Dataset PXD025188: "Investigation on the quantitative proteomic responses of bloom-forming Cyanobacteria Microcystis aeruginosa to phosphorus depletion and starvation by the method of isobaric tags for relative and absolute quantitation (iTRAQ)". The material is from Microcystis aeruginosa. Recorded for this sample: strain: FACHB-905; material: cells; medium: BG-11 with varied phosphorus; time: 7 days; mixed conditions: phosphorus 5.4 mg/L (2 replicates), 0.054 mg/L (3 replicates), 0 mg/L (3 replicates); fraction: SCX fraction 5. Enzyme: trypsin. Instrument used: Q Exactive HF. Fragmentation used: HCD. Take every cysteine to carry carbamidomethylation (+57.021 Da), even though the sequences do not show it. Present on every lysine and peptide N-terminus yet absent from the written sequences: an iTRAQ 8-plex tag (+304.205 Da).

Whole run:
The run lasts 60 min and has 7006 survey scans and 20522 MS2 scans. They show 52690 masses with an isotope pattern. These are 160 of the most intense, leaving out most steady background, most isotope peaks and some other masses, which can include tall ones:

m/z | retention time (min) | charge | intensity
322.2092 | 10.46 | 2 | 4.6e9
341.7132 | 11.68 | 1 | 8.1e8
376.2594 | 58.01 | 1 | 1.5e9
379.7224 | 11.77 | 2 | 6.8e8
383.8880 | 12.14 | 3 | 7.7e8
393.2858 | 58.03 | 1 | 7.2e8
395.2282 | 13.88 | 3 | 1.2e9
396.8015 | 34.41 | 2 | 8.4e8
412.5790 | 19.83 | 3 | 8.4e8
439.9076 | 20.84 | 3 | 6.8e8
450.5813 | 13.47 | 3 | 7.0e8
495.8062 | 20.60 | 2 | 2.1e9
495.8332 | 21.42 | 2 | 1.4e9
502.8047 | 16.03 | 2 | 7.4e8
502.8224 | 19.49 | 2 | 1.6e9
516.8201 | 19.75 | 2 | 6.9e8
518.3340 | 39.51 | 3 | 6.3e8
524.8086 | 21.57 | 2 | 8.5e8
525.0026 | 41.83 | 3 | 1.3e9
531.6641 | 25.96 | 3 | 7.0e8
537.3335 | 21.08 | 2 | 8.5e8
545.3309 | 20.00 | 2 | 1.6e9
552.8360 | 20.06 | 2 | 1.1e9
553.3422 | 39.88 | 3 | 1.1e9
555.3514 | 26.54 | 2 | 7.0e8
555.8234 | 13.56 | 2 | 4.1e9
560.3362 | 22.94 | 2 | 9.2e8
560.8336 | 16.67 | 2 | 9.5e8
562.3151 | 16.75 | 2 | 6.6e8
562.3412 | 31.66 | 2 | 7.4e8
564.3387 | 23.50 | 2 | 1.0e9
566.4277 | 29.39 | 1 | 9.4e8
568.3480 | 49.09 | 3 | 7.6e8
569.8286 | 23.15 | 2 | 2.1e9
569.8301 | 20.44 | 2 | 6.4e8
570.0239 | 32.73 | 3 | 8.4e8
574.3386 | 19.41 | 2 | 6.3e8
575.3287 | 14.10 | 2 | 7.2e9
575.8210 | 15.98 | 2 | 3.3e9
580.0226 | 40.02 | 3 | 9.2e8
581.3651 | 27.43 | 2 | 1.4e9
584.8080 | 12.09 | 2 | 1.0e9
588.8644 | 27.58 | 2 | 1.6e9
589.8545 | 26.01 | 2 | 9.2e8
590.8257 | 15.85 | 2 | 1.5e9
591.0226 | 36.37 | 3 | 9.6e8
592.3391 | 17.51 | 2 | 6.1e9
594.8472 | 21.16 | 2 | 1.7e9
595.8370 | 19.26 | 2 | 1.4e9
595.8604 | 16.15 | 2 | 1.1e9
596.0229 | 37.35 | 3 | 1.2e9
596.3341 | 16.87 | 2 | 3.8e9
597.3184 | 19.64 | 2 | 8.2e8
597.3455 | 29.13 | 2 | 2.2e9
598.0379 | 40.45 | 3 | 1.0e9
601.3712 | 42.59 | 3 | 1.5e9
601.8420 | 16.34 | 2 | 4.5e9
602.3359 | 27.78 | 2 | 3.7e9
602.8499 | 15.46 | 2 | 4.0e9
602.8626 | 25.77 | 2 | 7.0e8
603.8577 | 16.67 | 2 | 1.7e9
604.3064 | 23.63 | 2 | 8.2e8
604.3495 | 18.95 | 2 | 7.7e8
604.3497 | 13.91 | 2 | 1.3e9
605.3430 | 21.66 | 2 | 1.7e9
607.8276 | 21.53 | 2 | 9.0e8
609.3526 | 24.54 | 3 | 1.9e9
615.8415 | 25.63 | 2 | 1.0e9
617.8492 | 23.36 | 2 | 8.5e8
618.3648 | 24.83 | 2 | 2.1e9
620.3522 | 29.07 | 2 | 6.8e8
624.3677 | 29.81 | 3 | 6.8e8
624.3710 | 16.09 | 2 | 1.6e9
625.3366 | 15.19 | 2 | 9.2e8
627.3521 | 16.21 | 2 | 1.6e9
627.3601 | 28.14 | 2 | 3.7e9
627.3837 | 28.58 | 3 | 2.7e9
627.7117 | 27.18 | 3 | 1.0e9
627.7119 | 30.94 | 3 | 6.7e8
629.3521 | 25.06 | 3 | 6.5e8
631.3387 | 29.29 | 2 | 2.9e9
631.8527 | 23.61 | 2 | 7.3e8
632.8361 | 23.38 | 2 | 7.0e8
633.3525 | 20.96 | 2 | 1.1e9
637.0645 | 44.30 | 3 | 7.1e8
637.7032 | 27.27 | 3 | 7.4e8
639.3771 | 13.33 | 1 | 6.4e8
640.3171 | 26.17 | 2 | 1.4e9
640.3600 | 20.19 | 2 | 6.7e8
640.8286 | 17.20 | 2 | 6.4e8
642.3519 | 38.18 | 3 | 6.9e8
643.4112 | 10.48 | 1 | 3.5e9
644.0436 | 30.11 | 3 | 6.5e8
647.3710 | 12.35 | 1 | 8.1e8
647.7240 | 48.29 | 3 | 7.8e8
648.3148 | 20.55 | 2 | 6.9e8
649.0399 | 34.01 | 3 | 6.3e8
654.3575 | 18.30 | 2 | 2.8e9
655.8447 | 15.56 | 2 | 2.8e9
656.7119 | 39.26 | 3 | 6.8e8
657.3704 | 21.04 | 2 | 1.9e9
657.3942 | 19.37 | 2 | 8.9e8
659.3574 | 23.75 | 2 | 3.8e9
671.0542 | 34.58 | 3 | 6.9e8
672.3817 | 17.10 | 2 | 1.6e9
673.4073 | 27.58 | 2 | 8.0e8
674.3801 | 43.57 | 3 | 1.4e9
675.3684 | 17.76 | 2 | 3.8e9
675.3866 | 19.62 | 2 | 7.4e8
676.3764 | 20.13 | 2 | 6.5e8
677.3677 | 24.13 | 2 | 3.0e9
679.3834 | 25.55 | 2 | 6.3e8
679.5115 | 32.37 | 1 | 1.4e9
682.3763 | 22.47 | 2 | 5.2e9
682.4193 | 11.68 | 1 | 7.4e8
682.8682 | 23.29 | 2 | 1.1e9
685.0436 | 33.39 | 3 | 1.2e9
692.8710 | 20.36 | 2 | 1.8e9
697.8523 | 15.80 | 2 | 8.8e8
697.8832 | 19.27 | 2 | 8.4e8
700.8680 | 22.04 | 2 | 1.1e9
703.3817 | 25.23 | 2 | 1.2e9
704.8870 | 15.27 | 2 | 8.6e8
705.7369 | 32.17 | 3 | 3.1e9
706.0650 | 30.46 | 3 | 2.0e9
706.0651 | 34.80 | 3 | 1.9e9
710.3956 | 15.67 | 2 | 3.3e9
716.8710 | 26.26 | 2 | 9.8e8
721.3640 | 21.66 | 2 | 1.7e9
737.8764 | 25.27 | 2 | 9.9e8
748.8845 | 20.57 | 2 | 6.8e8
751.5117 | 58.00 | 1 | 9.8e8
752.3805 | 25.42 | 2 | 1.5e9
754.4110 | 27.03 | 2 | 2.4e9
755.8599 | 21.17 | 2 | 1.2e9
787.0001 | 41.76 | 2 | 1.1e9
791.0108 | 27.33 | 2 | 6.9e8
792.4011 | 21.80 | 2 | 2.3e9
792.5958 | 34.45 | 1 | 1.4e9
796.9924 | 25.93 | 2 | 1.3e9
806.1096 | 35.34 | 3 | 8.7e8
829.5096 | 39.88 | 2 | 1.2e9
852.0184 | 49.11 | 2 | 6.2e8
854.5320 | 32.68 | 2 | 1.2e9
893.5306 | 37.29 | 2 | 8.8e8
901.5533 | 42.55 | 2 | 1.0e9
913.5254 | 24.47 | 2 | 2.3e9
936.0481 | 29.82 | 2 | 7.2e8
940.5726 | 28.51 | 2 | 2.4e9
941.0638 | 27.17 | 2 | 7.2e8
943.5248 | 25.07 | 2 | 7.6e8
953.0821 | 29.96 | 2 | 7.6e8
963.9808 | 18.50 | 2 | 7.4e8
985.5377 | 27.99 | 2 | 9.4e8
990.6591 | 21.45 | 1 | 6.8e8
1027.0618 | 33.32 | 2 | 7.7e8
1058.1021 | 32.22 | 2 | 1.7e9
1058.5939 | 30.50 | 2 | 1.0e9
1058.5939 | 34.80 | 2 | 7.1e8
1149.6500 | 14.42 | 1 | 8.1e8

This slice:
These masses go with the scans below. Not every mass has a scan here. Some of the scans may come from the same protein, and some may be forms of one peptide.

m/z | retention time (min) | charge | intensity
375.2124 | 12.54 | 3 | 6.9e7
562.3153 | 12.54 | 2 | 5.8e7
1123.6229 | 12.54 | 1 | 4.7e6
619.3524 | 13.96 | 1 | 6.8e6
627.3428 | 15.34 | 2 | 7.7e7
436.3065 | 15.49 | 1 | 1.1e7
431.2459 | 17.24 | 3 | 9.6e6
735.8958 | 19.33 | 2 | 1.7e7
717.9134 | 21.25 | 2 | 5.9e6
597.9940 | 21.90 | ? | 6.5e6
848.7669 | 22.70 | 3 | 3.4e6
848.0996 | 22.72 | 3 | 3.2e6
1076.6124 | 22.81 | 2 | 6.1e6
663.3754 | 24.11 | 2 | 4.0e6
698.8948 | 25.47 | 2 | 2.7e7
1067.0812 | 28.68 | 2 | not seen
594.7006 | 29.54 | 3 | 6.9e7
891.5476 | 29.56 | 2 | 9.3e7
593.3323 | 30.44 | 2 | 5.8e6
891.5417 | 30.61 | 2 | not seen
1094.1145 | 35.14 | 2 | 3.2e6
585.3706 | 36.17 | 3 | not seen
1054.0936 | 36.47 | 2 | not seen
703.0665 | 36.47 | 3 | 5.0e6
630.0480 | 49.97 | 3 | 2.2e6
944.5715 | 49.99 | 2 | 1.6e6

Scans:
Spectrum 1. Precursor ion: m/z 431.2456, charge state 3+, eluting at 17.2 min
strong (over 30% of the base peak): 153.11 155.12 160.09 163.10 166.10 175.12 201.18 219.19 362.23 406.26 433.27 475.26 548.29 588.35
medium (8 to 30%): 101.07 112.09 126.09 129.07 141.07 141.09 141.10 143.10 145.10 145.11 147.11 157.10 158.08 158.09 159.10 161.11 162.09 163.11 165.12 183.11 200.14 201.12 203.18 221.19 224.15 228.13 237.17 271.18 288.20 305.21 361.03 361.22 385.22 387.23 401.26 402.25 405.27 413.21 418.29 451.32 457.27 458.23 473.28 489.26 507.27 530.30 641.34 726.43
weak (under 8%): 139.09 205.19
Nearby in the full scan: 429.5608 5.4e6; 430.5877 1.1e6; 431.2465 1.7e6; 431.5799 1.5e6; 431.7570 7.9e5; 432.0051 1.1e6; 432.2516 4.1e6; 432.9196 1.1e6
Ion assignments: 175.12: y1; 288.20: y2; 402.25: y3; 473.28: y4; 530.30: y5; 362.23: b1; 433.27: b2; 548.29: b3; 158.09: y1-NH3; 271.18: y2-NH3; 385.22: y3-NH3; 726.43: y7-H2O; 405.27: a2; 112.09: immonium R-NH3
Rank 1: GADLTGANLR (very high, 99%)

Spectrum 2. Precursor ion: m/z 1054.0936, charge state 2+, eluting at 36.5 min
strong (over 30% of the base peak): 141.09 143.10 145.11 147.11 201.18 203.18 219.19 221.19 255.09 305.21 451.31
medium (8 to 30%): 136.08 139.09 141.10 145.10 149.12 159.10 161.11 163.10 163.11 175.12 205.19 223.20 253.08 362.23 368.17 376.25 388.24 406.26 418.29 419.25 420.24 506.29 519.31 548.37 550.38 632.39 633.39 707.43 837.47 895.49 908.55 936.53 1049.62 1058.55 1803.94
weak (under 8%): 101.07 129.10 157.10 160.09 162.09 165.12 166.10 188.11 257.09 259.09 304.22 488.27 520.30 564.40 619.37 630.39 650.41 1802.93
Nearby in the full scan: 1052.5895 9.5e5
Ion assignments: 451.31: y1; 650.41: y3; 707.43: y4; 895.49: y6; 1058.55: y7; 406.26: b1; 633.39: b3; 837.47: b5; 936.53: b6; 1049.62: b7; 908.55: a6; 101.07: immonium Q; 136.08: immonium Y; 305.21: intact tag
Rank 1: TINFGVIYGMGAQK (very high, 99%)

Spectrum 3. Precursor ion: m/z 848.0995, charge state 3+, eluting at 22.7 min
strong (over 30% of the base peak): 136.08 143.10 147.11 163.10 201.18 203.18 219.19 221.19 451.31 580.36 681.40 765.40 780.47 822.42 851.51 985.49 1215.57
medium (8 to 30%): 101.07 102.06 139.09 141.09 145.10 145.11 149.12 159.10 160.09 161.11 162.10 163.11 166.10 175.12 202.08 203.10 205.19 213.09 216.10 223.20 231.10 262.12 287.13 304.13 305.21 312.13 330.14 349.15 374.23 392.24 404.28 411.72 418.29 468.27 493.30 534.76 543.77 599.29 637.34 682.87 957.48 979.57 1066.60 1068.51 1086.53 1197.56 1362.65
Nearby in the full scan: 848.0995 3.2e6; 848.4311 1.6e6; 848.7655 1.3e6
Ion assignments: 451.31: y1; 580.36: y2; 681.40: y3; 780.47: y4; 851.51: y5; 979.57: y6; 1066.60: y7; 392.24: b1; 637.34: b4; 765.40: b5; 822.42: b6; 985.49: b7; 1086.53: b8; 1215.57: b9; 1362.65: b10; 1197.56: b9-H2O; 202.08: int NS; 203.10: int TE-CO; 213.09: int TE-H2O; 216.10: int SQ; 231.10: int TE; 262.12: int FN; 287.13: int SQA; 312.13: int NSQ-H2O; 330.14: int NSQ; 349.15: int QGY; 101.07: immonium Q; 102.06: immonium E; 136.08: immonium Y; 305.21: intact tag
Rank 1: STSGQGYTEFNSQAVTEK (very high, 99%)

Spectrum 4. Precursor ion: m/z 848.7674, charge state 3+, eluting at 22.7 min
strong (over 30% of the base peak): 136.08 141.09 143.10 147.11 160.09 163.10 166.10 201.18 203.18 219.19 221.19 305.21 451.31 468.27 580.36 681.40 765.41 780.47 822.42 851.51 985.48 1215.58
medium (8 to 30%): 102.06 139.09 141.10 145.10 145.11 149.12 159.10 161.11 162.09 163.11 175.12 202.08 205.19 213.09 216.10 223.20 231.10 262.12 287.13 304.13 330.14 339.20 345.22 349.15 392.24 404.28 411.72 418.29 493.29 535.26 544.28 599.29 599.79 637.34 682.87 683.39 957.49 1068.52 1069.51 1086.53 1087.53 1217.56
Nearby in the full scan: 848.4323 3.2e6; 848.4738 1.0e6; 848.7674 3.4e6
Ion assignments: 451.31: y1; 580.36: y2; 681.40: y3; 780.47: y4; 851.51: y5; 392.24: b1; 493.29: b2; 637.34: b4; 765.41: b5; 822.42: b6; 985.48: b7; 1086.53: b8; 1215.58: b9; 1068.52: b8-H2O; 1069.51: b8-NH3; 957.49: a7; 287.13: int SQA; 330.14: int NSQ; 349.15: int QGY; 102.06: immonium E; 136.08: immonium Y; 305.21: intact tag; 1087.53: b8 iso1
Rank 1: STSGQGYTEFNSQAVTEK via the M+2 peak (high, 95%)

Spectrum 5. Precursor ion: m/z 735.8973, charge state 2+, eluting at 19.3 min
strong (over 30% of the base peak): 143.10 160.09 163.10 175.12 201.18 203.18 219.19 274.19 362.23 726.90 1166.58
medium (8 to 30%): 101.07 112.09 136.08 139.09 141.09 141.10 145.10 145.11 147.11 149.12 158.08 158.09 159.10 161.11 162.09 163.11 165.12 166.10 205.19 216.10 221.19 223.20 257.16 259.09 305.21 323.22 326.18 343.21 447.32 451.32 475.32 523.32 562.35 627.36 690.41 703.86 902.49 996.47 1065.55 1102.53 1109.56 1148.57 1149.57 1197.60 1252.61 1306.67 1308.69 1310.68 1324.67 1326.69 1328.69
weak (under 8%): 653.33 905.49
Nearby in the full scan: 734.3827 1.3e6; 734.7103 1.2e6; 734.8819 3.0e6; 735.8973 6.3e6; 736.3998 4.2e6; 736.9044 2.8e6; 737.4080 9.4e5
Ion assignments: 175.12: y1; 274.19: y2; 653.33: y5; 996.47: y8; 1109.56: y9; 362.23: b1; 475.32: b2; 562.35: b3; 690.41: b4; 905.49: b6; 1197.60: b8; 158.09: y1-NH3; 257.16: y2-NH3; 447.32: a2; 726.90: precursor-H2O++; 101.07: immonium Q; 112.09: immonium R-NH3; 136.08: immonium Y
Rank 1: GLSQQSYEVR (very high, 99%)

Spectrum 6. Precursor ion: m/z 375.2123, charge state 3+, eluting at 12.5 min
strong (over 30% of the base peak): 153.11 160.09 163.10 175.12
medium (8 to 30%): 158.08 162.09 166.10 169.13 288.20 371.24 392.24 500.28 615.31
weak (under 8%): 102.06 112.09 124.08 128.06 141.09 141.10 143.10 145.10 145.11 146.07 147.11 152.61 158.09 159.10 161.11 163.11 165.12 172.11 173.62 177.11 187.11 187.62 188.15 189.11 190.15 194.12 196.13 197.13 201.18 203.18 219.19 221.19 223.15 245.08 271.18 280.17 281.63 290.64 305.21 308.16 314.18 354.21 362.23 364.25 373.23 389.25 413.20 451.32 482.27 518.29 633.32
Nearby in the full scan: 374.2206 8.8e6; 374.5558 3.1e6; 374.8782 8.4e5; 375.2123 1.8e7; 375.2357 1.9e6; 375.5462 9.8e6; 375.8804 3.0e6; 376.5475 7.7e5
Ion assignments: 175.12: y1; 288.20: y2; 389.25: y3; 518.29: y4; 633.32: y5; 392.24: b1; 158.09: y1-NH3; 271.18: y2-NH3; 371.24: y3-H2O; 500.28: y4-H2O; 615.31: y5-H2O; 308.16: y5-H2O++; 364.25: a1; 102.06: immonium E; 112.09: immonium R-NH3
Rank 1: SVDETLR (very high, 99%)

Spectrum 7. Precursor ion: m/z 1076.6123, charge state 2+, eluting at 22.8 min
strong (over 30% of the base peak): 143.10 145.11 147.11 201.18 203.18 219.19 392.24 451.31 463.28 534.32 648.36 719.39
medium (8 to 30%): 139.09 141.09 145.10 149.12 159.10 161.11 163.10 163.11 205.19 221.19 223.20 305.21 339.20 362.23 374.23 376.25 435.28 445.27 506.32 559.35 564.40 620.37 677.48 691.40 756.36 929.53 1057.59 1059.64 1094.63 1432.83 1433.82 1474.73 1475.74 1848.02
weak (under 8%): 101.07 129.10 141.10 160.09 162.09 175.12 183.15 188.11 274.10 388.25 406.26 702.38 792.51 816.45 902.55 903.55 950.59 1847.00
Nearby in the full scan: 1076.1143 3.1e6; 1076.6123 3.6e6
Ion assignments: 451.31: y1; 564.40: y2; 677.48: y3; 792.51: y4; 950.59: y6; 1094.63: y8; 1432.83: y11; 392.24: b1; 463.28: b2; 534.32: b3; 648.36: b4; 719.39: b5; 816.45: b6; 929.53: b7; 1057.59: b8; 1474.73: b13; 445.27: b2-H2O; 702.38: b5-NH3; 435.28: a2; 506.32: a3; 620.37: a4; 691.40: a5; 274.10: int SAD; 339.20: int PIQ; 101.07: immonium Q; 305.21: intact tag; 1433.82: y11 iso1; 1475.74: b13 iso1
Rank 1: SAANAPIQGSSADIIK via the M+1 peak (very high, 99%)

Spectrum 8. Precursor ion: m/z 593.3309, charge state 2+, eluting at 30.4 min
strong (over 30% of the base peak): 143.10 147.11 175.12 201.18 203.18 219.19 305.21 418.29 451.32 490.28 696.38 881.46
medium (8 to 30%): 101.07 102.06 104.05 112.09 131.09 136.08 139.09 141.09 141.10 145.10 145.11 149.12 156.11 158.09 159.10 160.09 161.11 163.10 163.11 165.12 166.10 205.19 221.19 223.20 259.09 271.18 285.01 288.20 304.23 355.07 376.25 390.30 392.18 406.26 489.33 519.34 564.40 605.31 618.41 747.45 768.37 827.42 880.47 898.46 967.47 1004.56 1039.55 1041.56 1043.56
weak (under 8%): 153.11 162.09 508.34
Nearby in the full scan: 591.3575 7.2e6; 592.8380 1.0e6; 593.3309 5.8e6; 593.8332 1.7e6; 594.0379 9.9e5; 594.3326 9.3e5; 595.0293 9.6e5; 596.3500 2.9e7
Ion assignments: 175.12: y1; 288.20: y2; 490.28: y4; 605.31: y5; 768.37: y6; 418.29: b1; 696.38: b3; 827.42: b4; 898.46: b5; 158.09: y1-NH3; 271.18: y2-NH3; 390.30: a1; 104.05: immonium M; 112.09: immonium R-NH3; 136.08: immonium Y
Rank 1: LYDMALR (very high, 99%)

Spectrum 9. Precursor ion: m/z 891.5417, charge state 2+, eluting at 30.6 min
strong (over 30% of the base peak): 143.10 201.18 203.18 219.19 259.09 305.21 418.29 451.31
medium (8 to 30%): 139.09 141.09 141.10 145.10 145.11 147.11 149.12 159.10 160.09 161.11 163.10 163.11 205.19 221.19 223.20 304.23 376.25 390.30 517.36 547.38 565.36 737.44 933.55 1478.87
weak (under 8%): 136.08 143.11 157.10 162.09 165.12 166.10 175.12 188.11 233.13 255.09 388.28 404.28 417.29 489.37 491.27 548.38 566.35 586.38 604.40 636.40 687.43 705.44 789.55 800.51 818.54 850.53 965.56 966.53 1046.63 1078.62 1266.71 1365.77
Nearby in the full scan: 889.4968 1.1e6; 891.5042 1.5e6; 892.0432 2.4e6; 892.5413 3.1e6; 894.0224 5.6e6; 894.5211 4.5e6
Ion assignments: 451.31: y1; 565.36: y2; 636.40: y3; 737.44: y4; 850.53: y5; 418.29: b1; 517.36: b2; 604.40: b3; 705.44: b4; 586.38: b3-H2O; 687.43: b4-H2O; 800.51: b5-H2O; 390.30: a1; 489.37: a2; 305.21: intact tag
Rank 1: LVSTINITANK (high, 90%)

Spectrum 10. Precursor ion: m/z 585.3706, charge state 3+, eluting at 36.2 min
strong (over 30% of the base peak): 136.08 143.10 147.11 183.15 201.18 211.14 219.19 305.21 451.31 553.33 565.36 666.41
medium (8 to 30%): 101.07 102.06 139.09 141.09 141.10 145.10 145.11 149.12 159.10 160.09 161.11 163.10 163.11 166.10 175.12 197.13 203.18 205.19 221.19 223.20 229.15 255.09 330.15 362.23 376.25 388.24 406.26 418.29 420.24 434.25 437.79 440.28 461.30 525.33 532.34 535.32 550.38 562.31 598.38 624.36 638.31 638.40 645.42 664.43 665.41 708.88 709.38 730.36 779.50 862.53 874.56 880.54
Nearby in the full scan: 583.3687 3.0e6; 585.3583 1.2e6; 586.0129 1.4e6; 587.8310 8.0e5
Ion assignments: 451.31: y1; 565.36: y2; 664.43: y3; 874.56: y5; 437.79: y5++; 406.26: b1; 553.33: b2; 666.41: b3; 779.50: b4; 880.54: b5; 535.32: b2-H2O; 862.53: b5-H2O; 525.33: a2; 305.21: intact tag
Rank 1: TFLITPLVNK (very high, 99%)

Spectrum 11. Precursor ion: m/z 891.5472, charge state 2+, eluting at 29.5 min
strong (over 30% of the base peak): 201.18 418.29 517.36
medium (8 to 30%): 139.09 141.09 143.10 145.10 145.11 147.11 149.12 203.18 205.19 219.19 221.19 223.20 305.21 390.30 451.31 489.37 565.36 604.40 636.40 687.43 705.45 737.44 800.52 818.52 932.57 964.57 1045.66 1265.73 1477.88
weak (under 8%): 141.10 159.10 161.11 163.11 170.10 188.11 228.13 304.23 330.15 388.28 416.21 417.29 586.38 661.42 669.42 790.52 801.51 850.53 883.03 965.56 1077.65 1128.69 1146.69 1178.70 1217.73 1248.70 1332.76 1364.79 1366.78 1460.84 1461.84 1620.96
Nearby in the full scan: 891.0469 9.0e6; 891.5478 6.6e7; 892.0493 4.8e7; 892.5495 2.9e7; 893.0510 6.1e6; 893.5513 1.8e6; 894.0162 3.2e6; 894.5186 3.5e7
Same precursor as scan 9. Recurring here: scan 9's b2, b3, b4, y1, y2, y3, y4 and y5.
Ion assignments: 451.31: y1; 565.36: y2; 636.40: y3; 737.44: y4; 850.53: y5; 964.57: y6; 1077.65: y7; 1178.70: y8; 1265.73: y9; 1364.79: y10; 418.29: b1; 517.36: b2; 604.40: b3; 705.45: b4; 818.52: b5; 932.57: b6; 1045.66: b7; 1146.69: b8; 1217.73: b9; 1248.70: y9-NH3; 586.38: b3-H2O; 687.43: b4-H2O; 800.52: b5-H2O; 1128.69: b8-H2O; 390.30: a1; 489.37: a2; 883.03: precursor-NH3++; 228.13: int IN; 416.21: int STIN; 305.21: intact tag
Rank 1: LVSTINITANK (very high, 99%)

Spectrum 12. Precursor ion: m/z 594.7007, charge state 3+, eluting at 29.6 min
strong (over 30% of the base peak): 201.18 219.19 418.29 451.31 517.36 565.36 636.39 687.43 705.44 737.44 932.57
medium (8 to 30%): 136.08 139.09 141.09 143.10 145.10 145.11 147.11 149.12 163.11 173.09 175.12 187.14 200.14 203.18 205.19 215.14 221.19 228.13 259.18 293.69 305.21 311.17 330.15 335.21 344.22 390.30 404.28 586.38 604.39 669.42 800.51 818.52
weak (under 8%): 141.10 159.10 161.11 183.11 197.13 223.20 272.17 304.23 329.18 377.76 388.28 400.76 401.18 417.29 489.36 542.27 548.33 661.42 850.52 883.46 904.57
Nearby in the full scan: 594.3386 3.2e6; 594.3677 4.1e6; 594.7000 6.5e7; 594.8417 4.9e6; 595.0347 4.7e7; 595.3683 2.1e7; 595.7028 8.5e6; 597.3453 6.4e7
The same neutral mass as scan 11, in a different charge state and at about the same time. Recurring here: that scan's b4, b5, b6, y1, y2, y3, y4 and y5.
Ion assignments: 451.31: y1; 565.36: y2; 636.39: y3; 737.44: y4; 850.52: y5; 418.29: b1; 517.36: b2; 604.39: b3; 705.44: b4; 818.52: b5; 932.57: b6; 548.33: y2-NH3; 586.38: b3-H2O; 687.43: b4-H2O; 800.51: b5-H2O; 390.30: a1; 489.36: a2; 904.57: a6; 173.09: int TA; 187.14: int TI-CO; 197.13: int TI-H2O; 200.14: int IN-CO; 215.14: int TI; 228.13: int IN; 311.17: int TIN-H2O; 329.18: int TIN; 305.21: intact tag
Rank 1: LVSTINITANK (very high, 99%)

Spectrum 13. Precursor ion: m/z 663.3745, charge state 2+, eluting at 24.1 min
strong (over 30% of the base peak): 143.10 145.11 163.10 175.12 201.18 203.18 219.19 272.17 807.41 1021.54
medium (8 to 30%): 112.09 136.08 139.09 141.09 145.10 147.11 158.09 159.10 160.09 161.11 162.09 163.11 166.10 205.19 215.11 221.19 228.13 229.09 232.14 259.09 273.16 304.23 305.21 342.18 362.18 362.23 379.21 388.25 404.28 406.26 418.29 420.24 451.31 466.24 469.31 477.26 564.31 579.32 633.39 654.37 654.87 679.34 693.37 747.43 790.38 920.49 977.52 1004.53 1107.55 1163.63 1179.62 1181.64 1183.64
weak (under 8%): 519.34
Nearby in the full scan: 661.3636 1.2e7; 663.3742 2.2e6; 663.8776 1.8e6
Ion assignments: 175.12: y1; 232.14: y2; 379.21: y3; 466.24: y4; 579.32: y5; 693.37: y6; 807.41: y7; 920.49: y8; 406.26: b1; 519.34: b2; 633.39: b3; 747.43: b4; 158.09: y1-NH3; 215.11: y2-NH3; 362.18: y3-NH3; 790.38: y7-NH3; 654.37: precursor-H2O++; 654.87: precursor-NH3++; 342.18: int INN; 112.09: immonium R-NH3; 305.21: intact tag
Rank 1: TINNLSFGR (very high, 99%)

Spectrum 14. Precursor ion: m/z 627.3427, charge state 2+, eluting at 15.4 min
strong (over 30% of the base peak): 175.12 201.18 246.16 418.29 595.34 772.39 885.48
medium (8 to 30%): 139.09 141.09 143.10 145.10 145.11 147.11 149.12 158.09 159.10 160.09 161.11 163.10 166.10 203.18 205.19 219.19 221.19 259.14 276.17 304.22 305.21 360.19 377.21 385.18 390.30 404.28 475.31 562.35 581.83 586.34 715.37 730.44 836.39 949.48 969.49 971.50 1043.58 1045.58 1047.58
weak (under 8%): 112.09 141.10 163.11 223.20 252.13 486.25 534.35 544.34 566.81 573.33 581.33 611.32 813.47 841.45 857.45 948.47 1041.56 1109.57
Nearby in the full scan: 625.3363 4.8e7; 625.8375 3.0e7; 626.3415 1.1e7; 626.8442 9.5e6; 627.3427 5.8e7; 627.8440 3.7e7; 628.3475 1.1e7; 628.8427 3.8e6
Ion assignments: 175.12: y1; 276.17: y2; 377.21: y3; 836.39: y8; 418.29: b1; 475.31: b2; 562.35: b3; 730.44: b5; 158.09: y1-NH3; 259.14: y2-NH3; 360.19: y3-NH3; 715.37: y7-CH4SO; 772.39: y8-CH4SO; 544.34: b3-H2O; 813.47: b6-CH4SO; 390.30: a1; 534.35: a3; 595.34: precursor-CH4SO++; 112.09: immonium R-NH3
Rank 1: LGSPAM(+15.99)TTR (very high, 99%)

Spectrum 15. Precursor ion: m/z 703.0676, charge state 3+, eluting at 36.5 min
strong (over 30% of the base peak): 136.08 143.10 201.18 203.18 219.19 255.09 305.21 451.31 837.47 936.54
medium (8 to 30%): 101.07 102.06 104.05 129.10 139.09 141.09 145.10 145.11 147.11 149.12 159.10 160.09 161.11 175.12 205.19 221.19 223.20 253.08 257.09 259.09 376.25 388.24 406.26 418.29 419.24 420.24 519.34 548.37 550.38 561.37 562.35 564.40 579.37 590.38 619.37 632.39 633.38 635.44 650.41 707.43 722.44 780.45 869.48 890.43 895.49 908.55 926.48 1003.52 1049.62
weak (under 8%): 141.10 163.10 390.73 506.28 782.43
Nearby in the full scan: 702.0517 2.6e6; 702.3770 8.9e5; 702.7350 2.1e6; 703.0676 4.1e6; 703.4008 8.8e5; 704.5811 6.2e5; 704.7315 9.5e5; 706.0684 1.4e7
Same neutral mass as scan 2, in a different charge state and at about the same time. Shared peaks include scan 2's b3, b5, b6, b7, y1, y3, y4 and y6.
Ion assignments: 451.31: y1; 579.37: y2; 650.41: y3; 707.43: y4; 895.49: y6; 406.26: b1; 519.34: b2; 633.38: b3; 780.45: b4; 837.47: b5; 936.54: b6; 1049.62: b7; 561.37: y2-H2O; 562.35: y2-NH3; 101.07: immonium Q; 104.05: immonium M; 136.08: immonium Y; 305.21: intact tag
Rank 1: TINFGVIYGMGAQK (high, 90%)

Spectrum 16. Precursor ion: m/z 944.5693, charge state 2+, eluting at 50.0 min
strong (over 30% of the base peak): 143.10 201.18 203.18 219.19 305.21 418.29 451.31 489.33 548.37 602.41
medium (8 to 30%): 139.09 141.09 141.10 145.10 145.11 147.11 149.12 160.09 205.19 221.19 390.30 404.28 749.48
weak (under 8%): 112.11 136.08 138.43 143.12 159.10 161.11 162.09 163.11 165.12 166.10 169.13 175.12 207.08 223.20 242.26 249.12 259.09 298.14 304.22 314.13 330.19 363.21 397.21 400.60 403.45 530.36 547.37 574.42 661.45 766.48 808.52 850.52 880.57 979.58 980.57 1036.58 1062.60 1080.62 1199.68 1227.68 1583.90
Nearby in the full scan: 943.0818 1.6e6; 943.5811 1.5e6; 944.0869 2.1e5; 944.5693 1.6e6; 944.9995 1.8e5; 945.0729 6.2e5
Ion assignments: 451.31: y1; 548.37: y2; 661.45: y3; 808.52: y4; 418.29: b1; 489.33: b2; 602.41: b3; 749.48: b4; 850.52: b5; 979.58: b6; 1080.62: b7; 1227.68: b8; 530.36: y2-H2O; 1062.60: b7-H2O; 390.30: a1; 574.42: a3; 249.12: int FT; 305.21: intact tag; 980.57: b6 iso1
Rank 1: IALFTETFLPK (very high, 99%)

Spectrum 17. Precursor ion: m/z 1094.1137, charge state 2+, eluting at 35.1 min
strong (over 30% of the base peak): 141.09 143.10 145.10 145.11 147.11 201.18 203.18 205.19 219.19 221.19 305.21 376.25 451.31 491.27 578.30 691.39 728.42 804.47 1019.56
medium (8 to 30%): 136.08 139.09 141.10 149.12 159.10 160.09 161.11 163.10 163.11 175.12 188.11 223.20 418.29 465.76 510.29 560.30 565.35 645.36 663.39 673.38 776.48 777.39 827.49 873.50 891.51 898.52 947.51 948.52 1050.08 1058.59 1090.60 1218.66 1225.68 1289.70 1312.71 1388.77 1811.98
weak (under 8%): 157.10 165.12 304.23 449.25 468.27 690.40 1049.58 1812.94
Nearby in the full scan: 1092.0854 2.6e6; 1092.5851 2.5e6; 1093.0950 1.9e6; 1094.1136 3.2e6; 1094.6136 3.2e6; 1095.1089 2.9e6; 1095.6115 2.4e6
Ion assignments: 451.31: y1; 777.39: b6; 947.51: b8; 136.08: immonium Y; 948.52: b8 iso1
Rank 1: SGGVGDVAYPLVSDLK via the M+2 peak (very low, 30%); or AGNASLEELVM(+15.99)ALHVRR via the M+1 peak (very low, 10%)

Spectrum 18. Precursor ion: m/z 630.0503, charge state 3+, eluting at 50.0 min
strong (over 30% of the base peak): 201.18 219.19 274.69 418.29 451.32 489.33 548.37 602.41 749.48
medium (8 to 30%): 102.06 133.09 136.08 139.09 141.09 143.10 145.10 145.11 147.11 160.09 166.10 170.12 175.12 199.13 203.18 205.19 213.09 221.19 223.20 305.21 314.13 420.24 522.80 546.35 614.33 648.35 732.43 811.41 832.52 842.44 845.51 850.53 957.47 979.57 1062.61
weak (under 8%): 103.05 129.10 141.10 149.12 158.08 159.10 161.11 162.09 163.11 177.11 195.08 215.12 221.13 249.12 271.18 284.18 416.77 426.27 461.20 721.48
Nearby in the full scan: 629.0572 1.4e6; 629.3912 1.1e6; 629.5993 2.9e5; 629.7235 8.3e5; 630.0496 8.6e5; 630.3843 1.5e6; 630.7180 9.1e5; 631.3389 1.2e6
Same neutral mass as scan 16, in a different charge state and at about the same time. Recurring here: that scan's b1, b2, b3, b4, b5, b6, y1 and y2.
Ion assignments: 451.32: y1; 548.37: y2; 274.69: y2++; 418.29: b1; 489.33: b2; 602.41: b3; 749.48: b4; 850.53: b5; 979.57: b6; 832.52: b5-H2O; 1062.61: b7-H2O; 721.48: a4; 102.06: immonium E; 305.21: intact tag
Rank 1: IALFTETFLPK (very high, 99%)

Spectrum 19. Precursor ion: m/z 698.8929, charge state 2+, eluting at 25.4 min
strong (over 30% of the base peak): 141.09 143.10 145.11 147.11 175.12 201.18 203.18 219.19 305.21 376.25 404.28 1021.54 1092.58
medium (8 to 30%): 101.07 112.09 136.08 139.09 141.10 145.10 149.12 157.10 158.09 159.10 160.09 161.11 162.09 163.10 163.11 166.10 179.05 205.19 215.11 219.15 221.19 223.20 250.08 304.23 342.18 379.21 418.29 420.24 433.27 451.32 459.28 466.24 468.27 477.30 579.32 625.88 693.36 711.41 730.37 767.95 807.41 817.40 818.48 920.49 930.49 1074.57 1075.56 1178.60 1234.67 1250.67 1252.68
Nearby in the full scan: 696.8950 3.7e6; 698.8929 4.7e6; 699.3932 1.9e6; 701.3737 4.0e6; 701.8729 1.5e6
Compared with scan 13, the neutral mass is about 71.04 Da heavier. Recurring here: that scan's y1, y3, y4, y5, y6, y7 and y8. Shifted by that mass: that scan's b1 to 477.30 (b2 here), b4 to 818.48 (b5 here).
Ion assignments: 175.12: y1; 379.21: y3; 466.24: y4; 579.32: y5; 693.36: y6; 807.41: y7; 920.49: y8; 1021.54: y9; 376.25: b1; 477.30: b2; 818.48: b5; 158.09: y1-NH3; 215.11: y2-NH3; 459.28: b2-H2O; 342.18: int INN; 112.09: immonium R-NH3
Rank 1: ATINNLSFGR (very high, 99%)

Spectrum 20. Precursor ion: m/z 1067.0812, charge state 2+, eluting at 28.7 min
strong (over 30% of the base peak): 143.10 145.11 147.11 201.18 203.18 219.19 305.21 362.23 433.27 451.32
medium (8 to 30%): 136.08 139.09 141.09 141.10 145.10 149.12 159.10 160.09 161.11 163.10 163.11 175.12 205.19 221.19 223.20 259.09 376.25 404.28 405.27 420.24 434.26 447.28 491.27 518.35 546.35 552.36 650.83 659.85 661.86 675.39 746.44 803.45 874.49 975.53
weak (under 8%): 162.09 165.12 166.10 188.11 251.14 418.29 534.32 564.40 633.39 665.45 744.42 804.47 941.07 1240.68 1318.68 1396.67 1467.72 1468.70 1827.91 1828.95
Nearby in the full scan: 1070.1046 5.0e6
Ion assignments: 451.32: y1; 552.36: y2; 665.45: y3; 362.23: b1; 433.27: b2; 546.35: b3; 675.39: b4; 746.44: b5; 803.45: b6; 874.49: b7; 975.53: b8; 1396.67: b11; 1467.72: b12; 1240.68: y8-H2O; 405.27: a2; 518.35: a3; 136.08: immonium Y; 305.21: intact tag
Rank 1: GALEAGATYEEAITK via the M+1 peak (very high, 99%)

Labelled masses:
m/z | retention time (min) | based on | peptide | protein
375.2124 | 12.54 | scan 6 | SVDETLR | thioredoxin-dependent peroxiredoxin (B0JNH5)
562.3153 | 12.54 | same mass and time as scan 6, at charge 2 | SVDETLR | thioredoxin-dependent peroxiredoxin (B0JNH5)
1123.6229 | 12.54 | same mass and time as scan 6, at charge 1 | SVDETLR | thioredoxin-dependent peroxiredoxin (B0JNH5)
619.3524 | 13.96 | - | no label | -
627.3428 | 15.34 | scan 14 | LGSPAM(+15.99)TTR | glyA
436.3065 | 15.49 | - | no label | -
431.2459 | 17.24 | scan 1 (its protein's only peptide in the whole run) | GADLTGANLR | Pentapeptide repeat containing protein (B0JUG3) (rests on one peptide)
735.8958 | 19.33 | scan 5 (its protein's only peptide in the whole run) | GLSQQSYEVR | Putative glycosyl transferase (B0JK57) (rests on one peptide)
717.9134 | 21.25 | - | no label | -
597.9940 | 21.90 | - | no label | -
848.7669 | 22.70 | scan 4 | STSGQGYTEFNSQAVTEK via the M+2 peak | polA
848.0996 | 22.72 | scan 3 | STSGQGYTEFNSQAVTEK | polA
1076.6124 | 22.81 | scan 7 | SAANAPIQGSSADIIK via the M+1 peak | polA
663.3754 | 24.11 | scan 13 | TINNLSFGR | thioredoxin-dependent peroxiredoxin (B0JNH5)
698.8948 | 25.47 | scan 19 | ATINNLSFGR | thioredoxin-dependent peroxiredoxin (B0JNH5)
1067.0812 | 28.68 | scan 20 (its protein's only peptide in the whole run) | GALEAGATYEEAITK via the M+1 peak | site-specific DNA-methyltransferase (adenine-specific) (B0JX56) (rests on one peptide)
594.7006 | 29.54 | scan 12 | LVSTINITANK | glyA
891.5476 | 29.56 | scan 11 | LVSTINITANK | glyA
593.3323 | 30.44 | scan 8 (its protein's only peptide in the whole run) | LYDMALR | murT (rests on one peptide)
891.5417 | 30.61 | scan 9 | LVSTINITANK | glyA
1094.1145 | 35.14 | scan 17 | SGGVGDVAYPLVSDLK via the M+2 peak (only a guess) | thioredoxin-dependent peroxiredoxin (B0JNH5), if the peptide is right
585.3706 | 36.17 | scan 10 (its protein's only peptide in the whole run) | TFLITPLVNK | pxcA (rests on one peptide)
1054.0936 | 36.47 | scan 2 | TINFGVIYGMGAQK | polA
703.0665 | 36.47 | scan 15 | TINFGVIYGMGAQK | polA
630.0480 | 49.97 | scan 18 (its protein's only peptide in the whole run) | IALFTETFLPK | sqdX (rests on one peptide)
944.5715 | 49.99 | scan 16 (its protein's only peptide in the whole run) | IALFTETFLPK | sqdX (rests on one peptide)

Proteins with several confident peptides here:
- Scans 2, 3, 4, 7 and 15: 3 peptides of DNA polymerase I (polA, B0JWF3). These scans cover residues 169-186, 771-784 and 872-887 of its 956 residues.
- Scans 6, 13 and 19: 3 peptides of thioredoxin-dependent peroxiredoxin (MAE_35830, B0JNH5). These scans cover residues 142-158 of its 199 residues. Scan 17 may belong here too.
- Scans 9, 11, 12 and 14: 2 peptides of Serine hydroxymethyltransferase (glyA, B0JPX8). These scans cover residues 336-346 and 364-372 of its 427 residues.